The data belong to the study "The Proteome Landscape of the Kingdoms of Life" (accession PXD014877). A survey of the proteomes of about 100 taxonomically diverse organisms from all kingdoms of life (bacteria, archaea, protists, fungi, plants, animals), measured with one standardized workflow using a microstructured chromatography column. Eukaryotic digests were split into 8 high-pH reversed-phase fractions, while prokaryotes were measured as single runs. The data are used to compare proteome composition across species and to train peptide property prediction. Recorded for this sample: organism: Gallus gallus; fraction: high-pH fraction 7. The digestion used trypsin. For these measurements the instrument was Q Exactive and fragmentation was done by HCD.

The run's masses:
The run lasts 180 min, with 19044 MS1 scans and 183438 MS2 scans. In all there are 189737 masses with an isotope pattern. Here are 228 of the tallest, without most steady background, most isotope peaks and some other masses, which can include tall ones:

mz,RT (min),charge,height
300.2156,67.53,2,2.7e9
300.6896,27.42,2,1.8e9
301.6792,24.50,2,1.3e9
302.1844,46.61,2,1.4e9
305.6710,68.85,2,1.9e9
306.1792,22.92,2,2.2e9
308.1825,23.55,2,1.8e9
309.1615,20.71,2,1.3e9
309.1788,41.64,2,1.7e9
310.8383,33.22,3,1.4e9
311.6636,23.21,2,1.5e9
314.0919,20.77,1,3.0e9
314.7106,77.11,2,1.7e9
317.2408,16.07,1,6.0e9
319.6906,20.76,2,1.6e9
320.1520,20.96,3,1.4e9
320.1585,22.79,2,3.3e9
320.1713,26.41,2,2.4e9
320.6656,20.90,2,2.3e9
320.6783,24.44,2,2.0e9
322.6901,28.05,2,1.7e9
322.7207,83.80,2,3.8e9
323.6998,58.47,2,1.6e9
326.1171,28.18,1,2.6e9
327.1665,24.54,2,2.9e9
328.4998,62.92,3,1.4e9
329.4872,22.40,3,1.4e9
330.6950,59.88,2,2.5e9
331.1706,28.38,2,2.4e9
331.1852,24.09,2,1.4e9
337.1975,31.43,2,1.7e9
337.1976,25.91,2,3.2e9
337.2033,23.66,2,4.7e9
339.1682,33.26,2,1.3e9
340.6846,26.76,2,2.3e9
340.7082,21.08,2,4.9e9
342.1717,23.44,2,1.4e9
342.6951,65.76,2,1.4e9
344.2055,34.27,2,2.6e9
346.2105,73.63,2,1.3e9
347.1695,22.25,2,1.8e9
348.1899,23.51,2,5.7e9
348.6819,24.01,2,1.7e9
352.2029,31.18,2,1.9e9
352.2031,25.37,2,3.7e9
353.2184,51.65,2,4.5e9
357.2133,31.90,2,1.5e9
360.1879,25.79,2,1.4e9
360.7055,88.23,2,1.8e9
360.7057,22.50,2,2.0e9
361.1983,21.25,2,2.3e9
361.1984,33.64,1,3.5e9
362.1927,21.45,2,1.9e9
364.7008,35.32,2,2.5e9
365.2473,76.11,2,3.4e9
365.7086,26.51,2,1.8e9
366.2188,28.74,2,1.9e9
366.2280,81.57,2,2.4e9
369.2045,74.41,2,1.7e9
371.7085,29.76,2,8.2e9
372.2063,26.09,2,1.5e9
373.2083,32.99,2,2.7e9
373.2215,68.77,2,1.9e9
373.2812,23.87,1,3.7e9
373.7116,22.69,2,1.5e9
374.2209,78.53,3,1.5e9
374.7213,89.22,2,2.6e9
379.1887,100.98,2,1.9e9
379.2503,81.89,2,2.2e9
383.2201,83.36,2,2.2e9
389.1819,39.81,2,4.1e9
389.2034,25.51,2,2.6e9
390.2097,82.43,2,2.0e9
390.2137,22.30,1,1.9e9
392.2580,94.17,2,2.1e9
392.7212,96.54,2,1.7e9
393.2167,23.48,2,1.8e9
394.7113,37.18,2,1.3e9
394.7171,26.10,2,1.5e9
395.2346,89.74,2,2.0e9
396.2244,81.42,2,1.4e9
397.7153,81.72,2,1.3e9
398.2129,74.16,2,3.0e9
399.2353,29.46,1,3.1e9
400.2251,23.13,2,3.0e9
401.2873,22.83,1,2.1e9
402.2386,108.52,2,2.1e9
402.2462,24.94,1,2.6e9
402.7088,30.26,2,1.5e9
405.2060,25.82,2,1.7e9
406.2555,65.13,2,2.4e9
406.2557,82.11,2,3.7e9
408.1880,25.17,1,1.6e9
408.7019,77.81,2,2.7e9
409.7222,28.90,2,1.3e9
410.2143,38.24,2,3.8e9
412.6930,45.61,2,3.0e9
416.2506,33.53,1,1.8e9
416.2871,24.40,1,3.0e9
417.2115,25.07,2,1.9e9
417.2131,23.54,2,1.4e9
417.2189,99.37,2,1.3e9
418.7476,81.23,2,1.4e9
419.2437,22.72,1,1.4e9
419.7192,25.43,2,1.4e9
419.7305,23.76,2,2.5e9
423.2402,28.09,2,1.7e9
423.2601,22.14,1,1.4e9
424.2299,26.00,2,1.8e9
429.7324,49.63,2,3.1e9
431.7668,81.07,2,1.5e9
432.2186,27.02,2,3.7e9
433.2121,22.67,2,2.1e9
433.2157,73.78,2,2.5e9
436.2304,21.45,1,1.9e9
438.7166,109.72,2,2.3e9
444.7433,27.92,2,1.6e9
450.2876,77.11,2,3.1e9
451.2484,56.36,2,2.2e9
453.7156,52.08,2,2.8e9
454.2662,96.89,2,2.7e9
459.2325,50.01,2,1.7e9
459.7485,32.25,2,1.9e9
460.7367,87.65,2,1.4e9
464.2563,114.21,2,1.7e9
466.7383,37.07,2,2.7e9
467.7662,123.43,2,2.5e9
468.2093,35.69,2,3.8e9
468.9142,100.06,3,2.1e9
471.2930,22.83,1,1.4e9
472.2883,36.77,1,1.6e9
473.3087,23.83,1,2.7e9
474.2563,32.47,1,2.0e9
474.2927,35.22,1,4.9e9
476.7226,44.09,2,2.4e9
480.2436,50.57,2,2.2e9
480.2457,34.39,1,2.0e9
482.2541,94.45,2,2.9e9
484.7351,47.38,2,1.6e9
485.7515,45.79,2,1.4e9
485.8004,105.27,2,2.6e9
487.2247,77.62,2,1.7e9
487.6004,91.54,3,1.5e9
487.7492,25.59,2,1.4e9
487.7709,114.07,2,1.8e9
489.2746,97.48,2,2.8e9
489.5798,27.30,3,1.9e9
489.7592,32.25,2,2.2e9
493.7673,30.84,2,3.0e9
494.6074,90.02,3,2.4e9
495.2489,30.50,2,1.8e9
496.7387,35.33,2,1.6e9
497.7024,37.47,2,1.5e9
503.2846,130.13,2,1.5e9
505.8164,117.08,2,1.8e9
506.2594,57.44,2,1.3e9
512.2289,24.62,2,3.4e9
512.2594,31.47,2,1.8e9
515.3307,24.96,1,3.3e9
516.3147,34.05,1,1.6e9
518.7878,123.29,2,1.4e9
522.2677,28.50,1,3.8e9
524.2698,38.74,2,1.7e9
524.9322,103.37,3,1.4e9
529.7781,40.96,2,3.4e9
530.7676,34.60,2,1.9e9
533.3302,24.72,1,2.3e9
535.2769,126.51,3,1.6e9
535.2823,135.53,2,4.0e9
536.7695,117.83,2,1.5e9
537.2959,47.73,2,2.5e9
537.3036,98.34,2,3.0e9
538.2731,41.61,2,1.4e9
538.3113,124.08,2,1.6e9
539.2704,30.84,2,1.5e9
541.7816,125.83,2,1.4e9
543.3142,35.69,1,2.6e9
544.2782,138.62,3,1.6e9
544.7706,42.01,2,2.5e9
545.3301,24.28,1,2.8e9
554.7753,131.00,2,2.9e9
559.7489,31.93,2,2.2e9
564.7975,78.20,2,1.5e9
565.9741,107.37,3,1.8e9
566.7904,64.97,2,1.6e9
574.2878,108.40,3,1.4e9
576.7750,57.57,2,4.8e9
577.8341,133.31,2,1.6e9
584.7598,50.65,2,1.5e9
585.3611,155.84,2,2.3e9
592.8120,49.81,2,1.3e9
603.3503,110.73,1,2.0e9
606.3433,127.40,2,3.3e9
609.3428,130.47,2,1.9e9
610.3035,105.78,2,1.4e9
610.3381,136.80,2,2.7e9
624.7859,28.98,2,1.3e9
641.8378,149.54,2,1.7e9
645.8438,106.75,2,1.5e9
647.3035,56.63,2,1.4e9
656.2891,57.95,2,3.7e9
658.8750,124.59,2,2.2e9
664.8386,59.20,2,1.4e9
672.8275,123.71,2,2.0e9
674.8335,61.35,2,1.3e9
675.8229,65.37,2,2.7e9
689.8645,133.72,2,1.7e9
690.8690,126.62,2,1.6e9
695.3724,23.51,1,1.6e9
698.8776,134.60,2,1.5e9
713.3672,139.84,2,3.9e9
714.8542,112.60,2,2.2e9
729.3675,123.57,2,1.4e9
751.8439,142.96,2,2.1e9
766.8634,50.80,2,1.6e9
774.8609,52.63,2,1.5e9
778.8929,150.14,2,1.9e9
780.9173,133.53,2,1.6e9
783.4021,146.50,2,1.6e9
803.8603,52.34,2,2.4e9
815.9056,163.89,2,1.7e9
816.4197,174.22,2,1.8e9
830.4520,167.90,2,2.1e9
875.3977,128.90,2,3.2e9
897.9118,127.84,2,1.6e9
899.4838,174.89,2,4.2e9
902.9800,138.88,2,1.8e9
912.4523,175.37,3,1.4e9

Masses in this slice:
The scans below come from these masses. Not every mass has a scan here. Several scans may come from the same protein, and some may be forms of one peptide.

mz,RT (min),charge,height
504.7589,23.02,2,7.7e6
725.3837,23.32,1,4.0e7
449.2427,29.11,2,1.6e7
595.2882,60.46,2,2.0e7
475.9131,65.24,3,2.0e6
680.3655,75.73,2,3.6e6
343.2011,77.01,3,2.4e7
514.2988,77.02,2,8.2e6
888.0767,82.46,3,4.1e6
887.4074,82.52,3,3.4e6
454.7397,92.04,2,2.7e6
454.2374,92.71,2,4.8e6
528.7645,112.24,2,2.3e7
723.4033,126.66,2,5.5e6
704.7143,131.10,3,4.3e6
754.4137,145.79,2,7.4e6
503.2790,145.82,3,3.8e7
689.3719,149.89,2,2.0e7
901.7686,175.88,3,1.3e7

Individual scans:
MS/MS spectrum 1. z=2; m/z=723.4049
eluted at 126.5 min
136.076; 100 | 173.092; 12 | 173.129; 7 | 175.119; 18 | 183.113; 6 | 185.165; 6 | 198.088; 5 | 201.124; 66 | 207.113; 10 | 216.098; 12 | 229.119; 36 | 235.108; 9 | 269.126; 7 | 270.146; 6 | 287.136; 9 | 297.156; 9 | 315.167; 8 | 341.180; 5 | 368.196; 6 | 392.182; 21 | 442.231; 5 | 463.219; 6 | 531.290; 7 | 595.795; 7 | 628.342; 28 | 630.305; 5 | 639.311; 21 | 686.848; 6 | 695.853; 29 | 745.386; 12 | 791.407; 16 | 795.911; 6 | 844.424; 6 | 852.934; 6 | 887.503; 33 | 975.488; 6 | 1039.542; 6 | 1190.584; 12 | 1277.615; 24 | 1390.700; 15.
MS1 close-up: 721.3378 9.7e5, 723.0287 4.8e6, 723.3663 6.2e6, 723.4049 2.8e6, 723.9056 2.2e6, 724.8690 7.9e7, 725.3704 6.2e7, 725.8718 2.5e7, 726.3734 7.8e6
Peaks accounted for: b2 at 173.09; b5-H2O at 442.23; y9 at 887.50
Suggested sequence: TAVTSVPSMGVGLVK - 60%; TAVSEKMLRPTGR - 5%
More than one peptide fits the precursor and some of the fragments.

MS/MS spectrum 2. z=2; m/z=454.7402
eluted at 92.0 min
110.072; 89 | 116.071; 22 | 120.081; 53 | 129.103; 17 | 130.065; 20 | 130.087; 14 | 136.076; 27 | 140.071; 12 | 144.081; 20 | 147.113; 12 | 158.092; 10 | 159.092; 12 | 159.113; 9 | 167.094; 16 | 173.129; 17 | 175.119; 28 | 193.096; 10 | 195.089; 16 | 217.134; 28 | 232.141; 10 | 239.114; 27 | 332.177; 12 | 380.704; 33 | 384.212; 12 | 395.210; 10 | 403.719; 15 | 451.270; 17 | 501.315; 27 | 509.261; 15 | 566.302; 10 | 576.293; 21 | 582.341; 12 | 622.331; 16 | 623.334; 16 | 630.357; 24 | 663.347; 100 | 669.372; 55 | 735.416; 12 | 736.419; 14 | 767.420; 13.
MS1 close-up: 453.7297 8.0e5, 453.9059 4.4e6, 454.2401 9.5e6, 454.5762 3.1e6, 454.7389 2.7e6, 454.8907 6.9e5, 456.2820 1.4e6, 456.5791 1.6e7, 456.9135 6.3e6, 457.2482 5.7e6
Peaks accounted for: imm F at 120.08; imm Y at 136.08; y1-NH3 at 158.09; y1 at 175.12; a2 at 217.13; y5^2+ at 332.18; y6^2+ at 380.70; y3 at 451.27; y5 at 663.35
Suggested sequence: FPPDIYR selected as M+1 - 99%

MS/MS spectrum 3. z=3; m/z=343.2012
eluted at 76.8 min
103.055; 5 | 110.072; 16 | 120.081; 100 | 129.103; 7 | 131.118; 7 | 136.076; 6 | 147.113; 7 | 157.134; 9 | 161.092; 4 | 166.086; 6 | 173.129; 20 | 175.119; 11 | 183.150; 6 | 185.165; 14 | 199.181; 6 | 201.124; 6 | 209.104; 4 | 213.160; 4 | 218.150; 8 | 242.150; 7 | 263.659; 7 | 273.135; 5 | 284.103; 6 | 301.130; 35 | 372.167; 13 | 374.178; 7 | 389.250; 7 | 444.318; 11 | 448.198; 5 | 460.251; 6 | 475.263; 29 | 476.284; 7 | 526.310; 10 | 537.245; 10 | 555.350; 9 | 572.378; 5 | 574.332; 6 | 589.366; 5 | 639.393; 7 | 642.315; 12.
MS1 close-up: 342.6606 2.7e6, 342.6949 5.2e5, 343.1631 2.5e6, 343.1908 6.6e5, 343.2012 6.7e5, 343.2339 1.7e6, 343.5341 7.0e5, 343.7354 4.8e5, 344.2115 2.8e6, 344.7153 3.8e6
Peaks accounted for: imm H at 110.07; a2 at 161.09; y1 at 175.12; y4^2+ at 263.66; y3 at 389.25; y4 at 526.31; y5 at 639.39
Suggested sequence: TSSLLHLTR - 90%

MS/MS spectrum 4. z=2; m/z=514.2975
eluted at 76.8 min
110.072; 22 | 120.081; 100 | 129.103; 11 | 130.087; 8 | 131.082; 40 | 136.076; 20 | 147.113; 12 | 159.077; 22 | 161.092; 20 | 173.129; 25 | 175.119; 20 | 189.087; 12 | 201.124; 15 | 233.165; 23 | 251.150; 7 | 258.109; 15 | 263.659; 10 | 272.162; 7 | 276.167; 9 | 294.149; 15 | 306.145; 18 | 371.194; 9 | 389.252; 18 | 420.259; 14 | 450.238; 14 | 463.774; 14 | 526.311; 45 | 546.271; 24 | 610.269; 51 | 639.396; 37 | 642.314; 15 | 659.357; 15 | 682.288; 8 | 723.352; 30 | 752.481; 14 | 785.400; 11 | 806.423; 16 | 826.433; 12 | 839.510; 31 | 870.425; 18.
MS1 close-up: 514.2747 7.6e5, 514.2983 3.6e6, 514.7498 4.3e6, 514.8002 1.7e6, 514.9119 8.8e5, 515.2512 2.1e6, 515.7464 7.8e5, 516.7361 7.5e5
The same neutral mass as scan 3, at another charge and at about the same time. The peaks in common include that scan's y1, y3, y4, y4^2+ and y5.
Peaks accounted for: imm H at 110.07; a2 at 161.09; y1 at 175.12; b2 at 189.09; b3-H2O at 258.11; y4^2+ at 263.66; y2 at 276.17; b4-H2O at 371.19; y3 at 389.25; y7^2+ at 420.26; y8^2+ at 463.77; y4 at 526.31; y5 at 639.40; y6 at 752.48; y7 at 839.51
Suggested sequence: TSSLLHLTR - 99%

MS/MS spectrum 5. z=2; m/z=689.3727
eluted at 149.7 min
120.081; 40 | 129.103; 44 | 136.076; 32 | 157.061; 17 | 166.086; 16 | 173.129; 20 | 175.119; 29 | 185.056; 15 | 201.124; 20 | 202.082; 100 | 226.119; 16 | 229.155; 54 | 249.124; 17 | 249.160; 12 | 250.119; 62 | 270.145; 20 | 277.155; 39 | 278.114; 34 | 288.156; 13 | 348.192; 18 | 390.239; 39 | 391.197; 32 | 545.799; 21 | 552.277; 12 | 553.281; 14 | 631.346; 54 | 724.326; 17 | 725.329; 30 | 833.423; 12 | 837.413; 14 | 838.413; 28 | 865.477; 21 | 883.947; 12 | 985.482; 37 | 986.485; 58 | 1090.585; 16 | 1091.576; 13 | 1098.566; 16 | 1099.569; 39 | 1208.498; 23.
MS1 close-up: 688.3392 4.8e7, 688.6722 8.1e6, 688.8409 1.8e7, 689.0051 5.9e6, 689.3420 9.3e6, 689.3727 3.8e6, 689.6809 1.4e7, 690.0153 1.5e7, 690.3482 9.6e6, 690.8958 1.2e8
Peaks accounted for: imm Y at 136.08; a2 at 173.13; y1 at 175.12; b2 at 201.12; b3-H2O at 270.15; b3 at 288.16; y9^2+ at 545.80; y7 at 865.48; y9 at 1090.59
Suggested sequence: SLSPQTLEAYIR - 90%
Likely also present: NYLFLGDYVDR [z=2] - b2 at 278.11; b3 at 391.20; y4 at 552.28; y6 at 724.33; y7 at 837.41

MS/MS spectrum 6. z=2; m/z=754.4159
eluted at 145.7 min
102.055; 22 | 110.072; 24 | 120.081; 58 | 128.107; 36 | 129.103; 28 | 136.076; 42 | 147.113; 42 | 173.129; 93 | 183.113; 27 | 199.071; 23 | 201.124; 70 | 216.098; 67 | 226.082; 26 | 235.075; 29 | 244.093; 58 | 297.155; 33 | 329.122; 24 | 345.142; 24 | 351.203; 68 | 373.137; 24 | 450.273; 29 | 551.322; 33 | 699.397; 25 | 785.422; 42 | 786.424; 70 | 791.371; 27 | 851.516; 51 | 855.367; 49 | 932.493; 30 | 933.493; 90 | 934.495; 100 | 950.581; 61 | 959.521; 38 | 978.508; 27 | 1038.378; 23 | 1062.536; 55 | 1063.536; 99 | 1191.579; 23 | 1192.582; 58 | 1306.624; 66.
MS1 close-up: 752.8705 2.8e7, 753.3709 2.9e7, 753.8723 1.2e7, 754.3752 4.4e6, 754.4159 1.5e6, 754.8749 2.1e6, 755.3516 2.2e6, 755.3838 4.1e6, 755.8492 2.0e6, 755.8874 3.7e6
Peaks accounted for: imm E at 102.06; imm H at 110.07; y7 at 851.52; y8 at 950.58
Suggested sequence: GGSEQVVALLHEIR - 60%
Likely also present: VTNEEFSFTVGFK [z=2] - y1 at 147.11; b2 at 201.12; y3 at 351.20; y4 at 450.27; y5 at 551.32; y7 at 785.42; y8 at 932.49

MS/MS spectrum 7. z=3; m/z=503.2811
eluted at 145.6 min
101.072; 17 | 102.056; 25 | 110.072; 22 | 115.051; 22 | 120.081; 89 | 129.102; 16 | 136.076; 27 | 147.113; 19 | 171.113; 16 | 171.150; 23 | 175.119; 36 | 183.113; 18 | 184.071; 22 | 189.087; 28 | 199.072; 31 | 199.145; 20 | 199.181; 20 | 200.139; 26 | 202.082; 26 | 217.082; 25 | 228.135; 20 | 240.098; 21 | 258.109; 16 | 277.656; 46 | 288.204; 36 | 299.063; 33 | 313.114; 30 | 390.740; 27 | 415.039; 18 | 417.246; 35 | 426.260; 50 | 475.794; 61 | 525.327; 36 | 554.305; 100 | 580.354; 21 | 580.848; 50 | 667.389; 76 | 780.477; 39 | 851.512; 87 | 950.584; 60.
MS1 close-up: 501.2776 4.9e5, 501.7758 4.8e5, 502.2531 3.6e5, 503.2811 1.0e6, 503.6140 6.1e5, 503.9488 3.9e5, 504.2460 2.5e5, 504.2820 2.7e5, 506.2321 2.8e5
Peaks accounted for: imm Q at 101.07; imm E at 102.06; imm H at 110.07; b2 at 115.05; internal VA at 171.11; internal VV-CO at 171.15; y1 at 175.12; b3-H2O at 184.07; internal SE-CO at 189.09; internal SE-H2O at 199.07; internal VV at 199.15; internal QV-CO at 200.14; b3 at 202.08; internal SE at 217.08; internal QV at 228.14; internal EQ-H2O at 240.10; internal EQ at 258.11; y4^2+ at 277.66; y2 at 288.20; b4-H2O at 313.11; y6^2+ at 390.74; y3 at 417.25; y7^2+ at 426.26; y8^2+ at 475.79; y9^2+ at 525.33; y4 at 554.31; y10-H2O^2+ at 580.35; y10-NH3^2+ at 580.85; y5 at 667.39; y6 at 780.48; y7 at 851.51; y8 at 950.58
Suggested sequence: GGSEQVVALLHEIR - 99%

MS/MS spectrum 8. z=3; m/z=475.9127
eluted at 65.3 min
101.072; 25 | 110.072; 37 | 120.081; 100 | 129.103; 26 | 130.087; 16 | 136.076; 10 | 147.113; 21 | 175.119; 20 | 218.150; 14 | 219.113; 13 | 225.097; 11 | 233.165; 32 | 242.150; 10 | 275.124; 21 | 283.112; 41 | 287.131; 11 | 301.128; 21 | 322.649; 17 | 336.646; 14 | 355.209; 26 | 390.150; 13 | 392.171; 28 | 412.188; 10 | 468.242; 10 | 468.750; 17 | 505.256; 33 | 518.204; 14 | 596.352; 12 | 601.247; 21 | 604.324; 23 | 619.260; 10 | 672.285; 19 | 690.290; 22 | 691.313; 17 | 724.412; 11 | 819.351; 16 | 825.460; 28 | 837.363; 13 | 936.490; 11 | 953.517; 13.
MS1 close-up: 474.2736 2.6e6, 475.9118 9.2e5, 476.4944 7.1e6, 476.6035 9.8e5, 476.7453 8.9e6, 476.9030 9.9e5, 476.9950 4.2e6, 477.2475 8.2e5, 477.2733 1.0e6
Peaks accounted for: imm Q at 101.07; imm H at 110.07; y1 at 175.12; b2 at 225.10; y3 at 392.17; y4 at 505.26; y5 at 604.32
Suggested sequence: SHPLTQSAVLGC[Carbamidomethyl]R - 85%

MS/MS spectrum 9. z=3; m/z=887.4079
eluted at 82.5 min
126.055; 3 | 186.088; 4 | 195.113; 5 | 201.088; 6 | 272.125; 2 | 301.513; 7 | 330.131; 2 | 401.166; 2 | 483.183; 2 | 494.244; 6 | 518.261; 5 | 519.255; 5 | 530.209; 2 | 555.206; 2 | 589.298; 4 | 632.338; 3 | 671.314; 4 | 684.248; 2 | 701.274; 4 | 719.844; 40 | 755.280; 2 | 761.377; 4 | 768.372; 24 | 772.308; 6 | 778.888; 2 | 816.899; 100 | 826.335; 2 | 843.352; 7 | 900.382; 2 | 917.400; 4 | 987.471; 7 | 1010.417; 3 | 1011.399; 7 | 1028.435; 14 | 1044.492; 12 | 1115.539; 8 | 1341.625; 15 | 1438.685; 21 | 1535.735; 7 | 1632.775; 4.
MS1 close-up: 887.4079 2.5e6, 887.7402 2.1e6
Peaks accounted for: internal NA at 186.09; internal PP at 195.11; b2 at 201.09; b3 at 272.13; internal EAE at 330.13; b4 at 401.17; y8^2+ at 494.24; internal PPPPE at 518.26; y4 at 519.26; b5 at 530.21; internal PPPPEA at 589.30; y5 at 632.34; y12^2+ at 671.31; b7-NH3 at 684.25; b7 at 701.27; y13^2+ at 719.84; b8-NH3 at 755.28; y6 at 761.38; y14^2+ at 768.37; b8 at 772.31; y15^2+ at 816.90; b9-NH3 at 826.34; b9 at 843.35; b10 at 900.38; y8 at 987.47; b11-H2O at 1010.42; b11-NH3 at 1011.40; b11 at 1028.44; y9 at 1044.49; y10 at 1115.54; y12 at 1341.63; y13 at 1438.69; y14 at 1535.74; y15 at 1632.78
Suggested sequence: AEAEEGNAAGQPPPPEAGPEELSQER - 99%

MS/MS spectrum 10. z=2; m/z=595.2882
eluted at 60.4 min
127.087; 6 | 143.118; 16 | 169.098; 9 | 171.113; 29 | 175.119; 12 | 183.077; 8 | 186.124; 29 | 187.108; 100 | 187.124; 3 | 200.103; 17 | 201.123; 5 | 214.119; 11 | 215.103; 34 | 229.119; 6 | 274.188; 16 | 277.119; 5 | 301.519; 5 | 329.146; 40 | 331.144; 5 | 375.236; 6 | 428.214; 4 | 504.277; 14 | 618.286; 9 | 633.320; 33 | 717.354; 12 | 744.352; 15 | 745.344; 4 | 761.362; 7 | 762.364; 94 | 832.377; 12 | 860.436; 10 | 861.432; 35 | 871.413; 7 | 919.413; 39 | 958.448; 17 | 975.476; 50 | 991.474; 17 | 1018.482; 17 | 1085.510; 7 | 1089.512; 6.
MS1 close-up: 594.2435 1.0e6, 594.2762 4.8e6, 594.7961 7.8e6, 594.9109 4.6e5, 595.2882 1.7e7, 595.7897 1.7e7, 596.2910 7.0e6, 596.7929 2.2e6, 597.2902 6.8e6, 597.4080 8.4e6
Peaks accounted for: y1 at 175.12; internal VN-CO at 186.12; a2 at 187.11; internal TV at 201.12; internal VN at 214.12; b2 at 215.10; internal VE at 229.12; y2 at 274.19; b3 at 329.15; y3 at 375.24; b4 at 428.21; y4 at 504.28; y5 at 633.32; y6-H2O at 744.35; y6-NH3 at 745.34; y6 at 762.36; y7 at 861.43; y8-NH3 at 958.45; y8 at 975.48
Suggested sequence: DVNVEEETVR - 99%

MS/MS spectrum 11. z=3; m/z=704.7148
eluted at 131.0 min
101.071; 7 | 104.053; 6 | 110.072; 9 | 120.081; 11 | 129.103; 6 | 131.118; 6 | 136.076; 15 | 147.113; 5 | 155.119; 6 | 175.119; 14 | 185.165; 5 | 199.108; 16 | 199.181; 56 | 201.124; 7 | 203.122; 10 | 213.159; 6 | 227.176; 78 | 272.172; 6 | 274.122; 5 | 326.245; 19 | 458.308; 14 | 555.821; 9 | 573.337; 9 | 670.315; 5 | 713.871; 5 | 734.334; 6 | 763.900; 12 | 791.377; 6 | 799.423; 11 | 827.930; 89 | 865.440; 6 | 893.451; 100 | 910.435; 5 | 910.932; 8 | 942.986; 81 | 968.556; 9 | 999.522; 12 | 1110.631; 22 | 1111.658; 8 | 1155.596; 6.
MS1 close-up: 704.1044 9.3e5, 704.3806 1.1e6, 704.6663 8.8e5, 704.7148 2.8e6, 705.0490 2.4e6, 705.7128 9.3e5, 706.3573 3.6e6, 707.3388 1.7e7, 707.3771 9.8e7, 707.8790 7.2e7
Peaks accounted for: imm Q at 101.07; imm M at 104.05; y1 at 175.12; internal LV-CO at 185.17; a2 at 199.18; internal LV at 213.16; b2 at 227.18; b3 at 326.25; y4 at 458.31; y5 at 573.34; y13^2+ at 763.90; y14^2+ at 799.42; y15^2+ at 827.93; y16^2+ at 893.45; y17^2+ at 942.99; y18^2+ at 999.52; y10 at 1155.60
Suggested sequence: ILVMGATNRPQELDDAVLR selected as M+1 - 99%

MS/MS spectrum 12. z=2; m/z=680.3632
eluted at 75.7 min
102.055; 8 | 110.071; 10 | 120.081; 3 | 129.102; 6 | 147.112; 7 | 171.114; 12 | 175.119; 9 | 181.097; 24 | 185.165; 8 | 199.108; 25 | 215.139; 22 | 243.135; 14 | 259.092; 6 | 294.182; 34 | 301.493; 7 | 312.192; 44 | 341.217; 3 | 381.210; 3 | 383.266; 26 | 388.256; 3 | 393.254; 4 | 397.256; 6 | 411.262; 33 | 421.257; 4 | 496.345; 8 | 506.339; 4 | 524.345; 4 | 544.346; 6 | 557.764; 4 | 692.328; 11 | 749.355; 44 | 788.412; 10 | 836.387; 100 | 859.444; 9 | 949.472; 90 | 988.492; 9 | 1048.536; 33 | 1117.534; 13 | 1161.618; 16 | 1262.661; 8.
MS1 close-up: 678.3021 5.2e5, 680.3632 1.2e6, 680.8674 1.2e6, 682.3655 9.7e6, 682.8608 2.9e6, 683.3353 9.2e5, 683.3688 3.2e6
Peaks accounted for: a2 at 171.11; y1 at 175.12; b2-H2O at 181.10; b2 at 199.11; internal TL at 215.14; b3-H2O at 294.18; b3 at 312.19; a4 at 383.27; b4-H2O at 393.25; b4 at 411.26; b5-H2O at 506.34; b5 at 524.35; y8 at 692.33; y9 at 749.36; y10 at 836.39; y11 at 949.47; y12 at 1048.54; y13 at 1161.62; y14 at 1262.66
Suggested sequence: PTLVLSGGSSTGAGR - 99%

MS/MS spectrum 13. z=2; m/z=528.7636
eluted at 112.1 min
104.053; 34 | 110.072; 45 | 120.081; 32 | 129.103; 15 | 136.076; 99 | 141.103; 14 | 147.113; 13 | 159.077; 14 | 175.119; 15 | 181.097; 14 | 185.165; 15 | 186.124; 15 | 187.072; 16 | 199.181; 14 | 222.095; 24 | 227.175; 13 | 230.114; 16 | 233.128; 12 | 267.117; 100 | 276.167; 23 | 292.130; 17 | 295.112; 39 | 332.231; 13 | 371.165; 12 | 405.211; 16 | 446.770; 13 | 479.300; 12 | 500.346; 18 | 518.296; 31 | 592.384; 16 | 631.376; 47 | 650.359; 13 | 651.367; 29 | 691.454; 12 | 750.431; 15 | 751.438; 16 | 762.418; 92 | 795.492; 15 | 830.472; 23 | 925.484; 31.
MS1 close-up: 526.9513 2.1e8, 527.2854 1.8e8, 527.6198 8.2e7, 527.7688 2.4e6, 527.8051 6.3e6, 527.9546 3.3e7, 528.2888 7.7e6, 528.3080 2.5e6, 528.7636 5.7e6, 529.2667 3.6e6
Peaks accounted for: imm M at 104.05; imm Y at 136.08; y1 at 175.12; internal LI-CO at 199.18; internal LI at 227.18; a2 at 267.12; y2 at 276.17; b2 at 295.11; y3 at 405.21; y4 at 518.30; y5 at 631.38; y6 at 762.42; y7 at 925.48
Suggested sequence: MYMLIETR - 99%

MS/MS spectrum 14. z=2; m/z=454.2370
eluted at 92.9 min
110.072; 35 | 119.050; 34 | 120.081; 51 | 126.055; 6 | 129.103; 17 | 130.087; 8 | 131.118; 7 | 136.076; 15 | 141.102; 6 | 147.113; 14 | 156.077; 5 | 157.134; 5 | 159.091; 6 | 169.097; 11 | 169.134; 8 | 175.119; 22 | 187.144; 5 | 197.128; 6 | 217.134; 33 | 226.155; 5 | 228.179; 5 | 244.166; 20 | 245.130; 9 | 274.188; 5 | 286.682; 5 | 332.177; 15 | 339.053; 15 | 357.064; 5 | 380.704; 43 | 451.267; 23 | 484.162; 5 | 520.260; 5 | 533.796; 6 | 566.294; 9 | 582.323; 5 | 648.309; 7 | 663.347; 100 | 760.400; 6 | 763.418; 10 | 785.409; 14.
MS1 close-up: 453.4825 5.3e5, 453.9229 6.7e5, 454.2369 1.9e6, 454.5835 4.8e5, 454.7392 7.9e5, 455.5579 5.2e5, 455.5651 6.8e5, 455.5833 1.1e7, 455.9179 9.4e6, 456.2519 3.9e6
Peaks accounted for: imm F at 120.08; imm Y at 136.08; y1 at 175.12; a2 at 217.13; b2 at 245.13; y5^2+ at 332.18; y6^2+ at 380.70; y3 at 451.27; y4 at 566.29; y5 at 663.35; y6 at 760.40
Suggested sequence: FPPDIYR - 80%

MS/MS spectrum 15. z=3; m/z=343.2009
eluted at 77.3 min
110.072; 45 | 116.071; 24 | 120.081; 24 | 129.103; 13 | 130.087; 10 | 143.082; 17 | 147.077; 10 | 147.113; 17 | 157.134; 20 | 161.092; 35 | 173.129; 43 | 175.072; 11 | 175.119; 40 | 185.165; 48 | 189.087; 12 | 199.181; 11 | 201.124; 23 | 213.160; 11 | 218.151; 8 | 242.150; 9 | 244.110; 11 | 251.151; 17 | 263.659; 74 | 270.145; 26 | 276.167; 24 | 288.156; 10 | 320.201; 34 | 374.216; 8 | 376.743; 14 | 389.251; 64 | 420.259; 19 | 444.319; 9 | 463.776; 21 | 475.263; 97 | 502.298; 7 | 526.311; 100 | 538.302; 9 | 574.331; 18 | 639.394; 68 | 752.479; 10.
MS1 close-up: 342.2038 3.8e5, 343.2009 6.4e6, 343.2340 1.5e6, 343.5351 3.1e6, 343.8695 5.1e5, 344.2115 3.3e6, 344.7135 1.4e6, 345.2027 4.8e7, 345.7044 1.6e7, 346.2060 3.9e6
Same neutral mass as scan 4, at another charge and at about the same time. Shared peaks include that scan's y2, y3, y4, y4^2+, y5, y6, y7^2+ and y8^2+.
Peaks accounted for: imm H at 110.07; internal SS-CO at 147.08; a2 at 161.09; internal SL-CO at 173.13; internal SS at 175.07; y1 at 175.12; b2 at 189.09; internal SL at 201.12; internal LH at 251.15; y4^2+ at 263.66; internal SSL-H2O at 270.15; y2 at 276.17; internal SSL at 288.16; y5^2+ at 320.20; y6^2+ at 376.74; y3 at 389.25; y7^2+ at 420.26; y8^2+ at 463.78; y4 at 526.31; y5 at 639.39; y6 at 752.48
Suggested sequence: TSSLLHLTR - 99%

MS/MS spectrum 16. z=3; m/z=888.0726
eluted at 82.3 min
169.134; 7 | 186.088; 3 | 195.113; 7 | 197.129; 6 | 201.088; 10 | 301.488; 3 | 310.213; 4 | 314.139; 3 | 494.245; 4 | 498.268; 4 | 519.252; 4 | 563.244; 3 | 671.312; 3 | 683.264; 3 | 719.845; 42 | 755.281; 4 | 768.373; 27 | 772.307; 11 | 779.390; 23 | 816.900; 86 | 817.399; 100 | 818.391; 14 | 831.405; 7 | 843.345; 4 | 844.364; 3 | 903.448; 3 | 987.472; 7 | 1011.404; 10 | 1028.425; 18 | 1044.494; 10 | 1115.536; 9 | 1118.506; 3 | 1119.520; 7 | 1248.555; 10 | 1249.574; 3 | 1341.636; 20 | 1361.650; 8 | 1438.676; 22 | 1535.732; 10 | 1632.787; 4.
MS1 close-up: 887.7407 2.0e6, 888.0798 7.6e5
Peaks accounted for: internal NA at 186.09; internal PP at 195.11; b2 at 201.09; y8^2+ at 494.25; y4 at 519.25; y12^2+ at 671.31; b7-H2O at 683.26; y13^2+ at 719.85; b8-NH3 at 755.28; y14^2+ at 768.37; b8 at 772.31; y15^2+ at 816.90; y15^2+ M+1 at 817.40; b9 at 843.35; y8 at 987.47; b11-NH3 at 1011.40; b11 at 1028.43; y9 at 1044.49; y10 at 1115.54; y12 at 1341.64; y13 at 1438.68; y14 at 1535.73; y15 at 1632.79
Suggested sequence: AEAEEGNAAGQPPPPEAGPEELSQER selected as M+2 - 90%

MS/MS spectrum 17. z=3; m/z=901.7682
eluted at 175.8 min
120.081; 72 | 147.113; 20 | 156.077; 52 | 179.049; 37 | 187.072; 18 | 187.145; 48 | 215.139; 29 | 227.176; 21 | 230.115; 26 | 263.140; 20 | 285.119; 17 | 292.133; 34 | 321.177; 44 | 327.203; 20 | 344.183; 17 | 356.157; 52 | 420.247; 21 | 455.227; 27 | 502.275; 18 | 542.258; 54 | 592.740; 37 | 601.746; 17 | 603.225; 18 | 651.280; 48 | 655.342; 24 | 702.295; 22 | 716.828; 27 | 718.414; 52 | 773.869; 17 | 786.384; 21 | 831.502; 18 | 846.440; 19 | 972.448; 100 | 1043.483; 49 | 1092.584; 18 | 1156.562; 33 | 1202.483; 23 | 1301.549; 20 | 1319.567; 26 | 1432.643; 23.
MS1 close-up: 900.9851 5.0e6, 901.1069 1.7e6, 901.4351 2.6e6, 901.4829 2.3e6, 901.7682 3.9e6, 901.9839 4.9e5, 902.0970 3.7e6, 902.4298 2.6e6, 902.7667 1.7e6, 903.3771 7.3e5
Peaks accounted for: imm F at 120.08; y1 at 147.11; a2 at 187.15; b2 at 215.14; y3 at 321.18; b3 at 344.18; y4 at 420.25; y7 at 718.41; y8 at 831.50; y10 at 1092.58
Suggested sequence: TIELSDDDFLGEFEC[Carbamidomethyl]TLGQIVSSK - 90%

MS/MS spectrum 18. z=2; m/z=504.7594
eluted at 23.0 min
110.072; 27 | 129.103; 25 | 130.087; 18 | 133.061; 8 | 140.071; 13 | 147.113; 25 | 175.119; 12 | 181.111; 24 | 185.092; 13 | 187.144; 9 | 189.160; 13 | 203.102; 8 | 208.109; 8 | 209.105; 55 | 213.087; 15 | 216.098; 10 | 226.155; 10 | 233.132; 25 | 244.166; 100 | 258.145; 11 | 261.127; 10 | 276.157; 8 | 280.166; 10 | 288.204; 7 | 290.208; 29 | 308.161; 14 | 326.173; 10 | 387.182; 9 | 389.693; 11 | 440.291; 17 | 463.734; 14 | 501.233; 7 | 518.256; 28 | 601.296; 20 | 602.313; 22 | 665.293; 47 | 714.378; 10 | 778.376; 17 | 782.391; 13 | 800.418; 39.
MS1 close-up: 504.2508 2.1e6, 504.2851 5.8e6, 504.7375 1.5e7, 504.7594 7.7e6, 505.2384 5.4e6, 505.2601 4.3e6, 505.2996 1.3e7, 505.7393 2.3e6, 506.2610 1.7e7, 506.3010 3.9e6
Peaks accounted for: imm H at 110.07; y1-H2O at 129.10; y1-NH3 at 130.09; y1 at 147.11; a2 at 181.11; b2 at 209.11; b8-H2O^2+ at 387.18; y6 at 602.31; y8-H2O at 782.39; y8 at 800.42
Suggested sequence: HAPTPADTAK - 90%

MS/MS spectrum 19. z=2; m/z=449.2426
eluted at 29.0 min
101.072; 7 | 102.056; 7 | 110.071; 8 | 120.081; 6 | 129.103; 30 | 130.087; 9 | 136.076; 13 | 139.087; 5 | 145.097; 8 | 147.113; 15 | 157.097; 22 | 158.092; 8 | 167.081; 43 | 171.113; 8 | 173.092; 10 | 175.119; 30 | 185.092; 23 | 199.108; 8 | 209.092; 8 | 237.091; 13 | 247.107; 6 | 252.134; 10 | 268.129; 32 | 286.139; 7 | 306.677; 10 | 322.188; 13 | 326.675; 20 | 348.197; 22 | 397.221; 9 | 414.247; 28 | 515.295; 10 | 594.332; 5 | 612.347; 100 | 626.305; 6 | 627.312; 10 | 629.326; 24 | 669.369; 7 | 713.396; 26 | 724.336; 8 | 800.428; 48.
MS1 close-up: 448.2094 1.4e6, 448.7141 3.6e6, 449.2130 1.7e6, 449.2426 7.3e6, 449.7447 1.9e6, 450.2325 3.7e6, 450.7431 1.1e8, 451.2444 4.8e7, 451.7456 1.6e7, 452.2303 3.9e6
Peaks accounted for: a2 at 157.10; y1-NH3 at 158.09; b2-H2O at 167.08; internal TP-CO at 171.11; y1 at 175.12; b2 at 185.09; internal TP at 199.11; b3-H2O at 268.13; b3 at 286.14; y6^2+ at 306.68; y7-H2O^2+ at 348.20; y4-NH3 at 397.22; y4 at 414.25; y5 at 515.30; y6-H2O at 594.33; y6 at 612.35; y7 at 713.40; y8 at 800.43
Suggested sequence: PSTPTPAAR - 99%

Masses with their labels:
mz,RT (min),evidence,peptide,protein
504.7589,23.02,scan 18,HAPTPADTAK,LCOR
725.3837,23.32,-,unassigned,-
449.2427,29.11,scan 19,PSTPTPAAR,SPAST
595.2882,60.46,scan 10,DVNVEEETVR,CYBC1
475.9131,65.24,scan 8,SHPLTQSAVLGC[Carbamidomethyl]R,CYBC1
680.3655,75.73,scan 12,PTLVLSGGSSTGAGR,LCOR
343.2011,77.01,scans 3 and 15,TSSLLHLTR,CYBC1
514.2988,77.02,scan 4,TSSLLHLTR,CYBC1
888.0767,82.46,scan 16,AEAEEGNAAGQPPPPEAGPEELSQER selected as M+2,LCOR
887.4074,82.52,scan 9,AEAEEGNAAGQPPPPEAGPEELSQER,LCOR
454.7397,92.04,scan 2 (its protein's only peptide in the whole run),FPPDIYR selected as M+1,UPRT (rests on one peptide)
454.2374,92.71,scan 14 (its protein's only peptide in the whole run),FPPDIYR (uncertain),"UPRT, if the peptide is right (rests on one peptide)"
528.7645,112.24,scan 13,MYMLIETR,CYBC1
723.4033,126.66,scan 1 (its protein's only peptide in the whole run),TAVTSVPSMGVGLVK (uncertain),"TMEM263, if the peptide is right (rests on one peptide)"
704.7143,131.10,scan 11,ILVMGATNRPQELDDAVLR selected as M+1,SPAST
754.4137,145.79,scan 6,GGSEQVVALLHEIR (uncertain),"CYBC1, if the peptide is right"
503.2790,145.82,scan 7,GGSEQVVALLHEIR,CYBC1
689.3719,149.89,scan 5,SLSPQTLEAYIR,SPAST
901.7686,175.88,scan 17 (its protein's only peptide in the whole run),TIELSDDDFLGEFEC[Carbamidomethyl]TLGQIVSSK,CPNE3 (rests on one peptide)

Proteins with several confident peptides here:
- Scans 3, 4, 7, 8, 10, 13 and 15: 5 peptides of Essential for reactive oxygen species protein (CYBC1, A0A8V1AM90). These scans cover residues 1-17, 95-118 and 135-147 of its 189 residues. Scan 6 may belong here too.
- Scans 5, 11 and 19: 3 peptides of Spastin (SPAST, Q5ZK92). These scans cover residues 298-306, 477-495 and 592-603 of its 613 residues.
- Scans 9, 12, 16 and 18: 3 peptides of Ligand dependent nuclear receptor corepressor (LCOR, A0A8V0ZG35). These scans cover residues 398-412, 942-951 and 1162-1187 of its 1459 residues.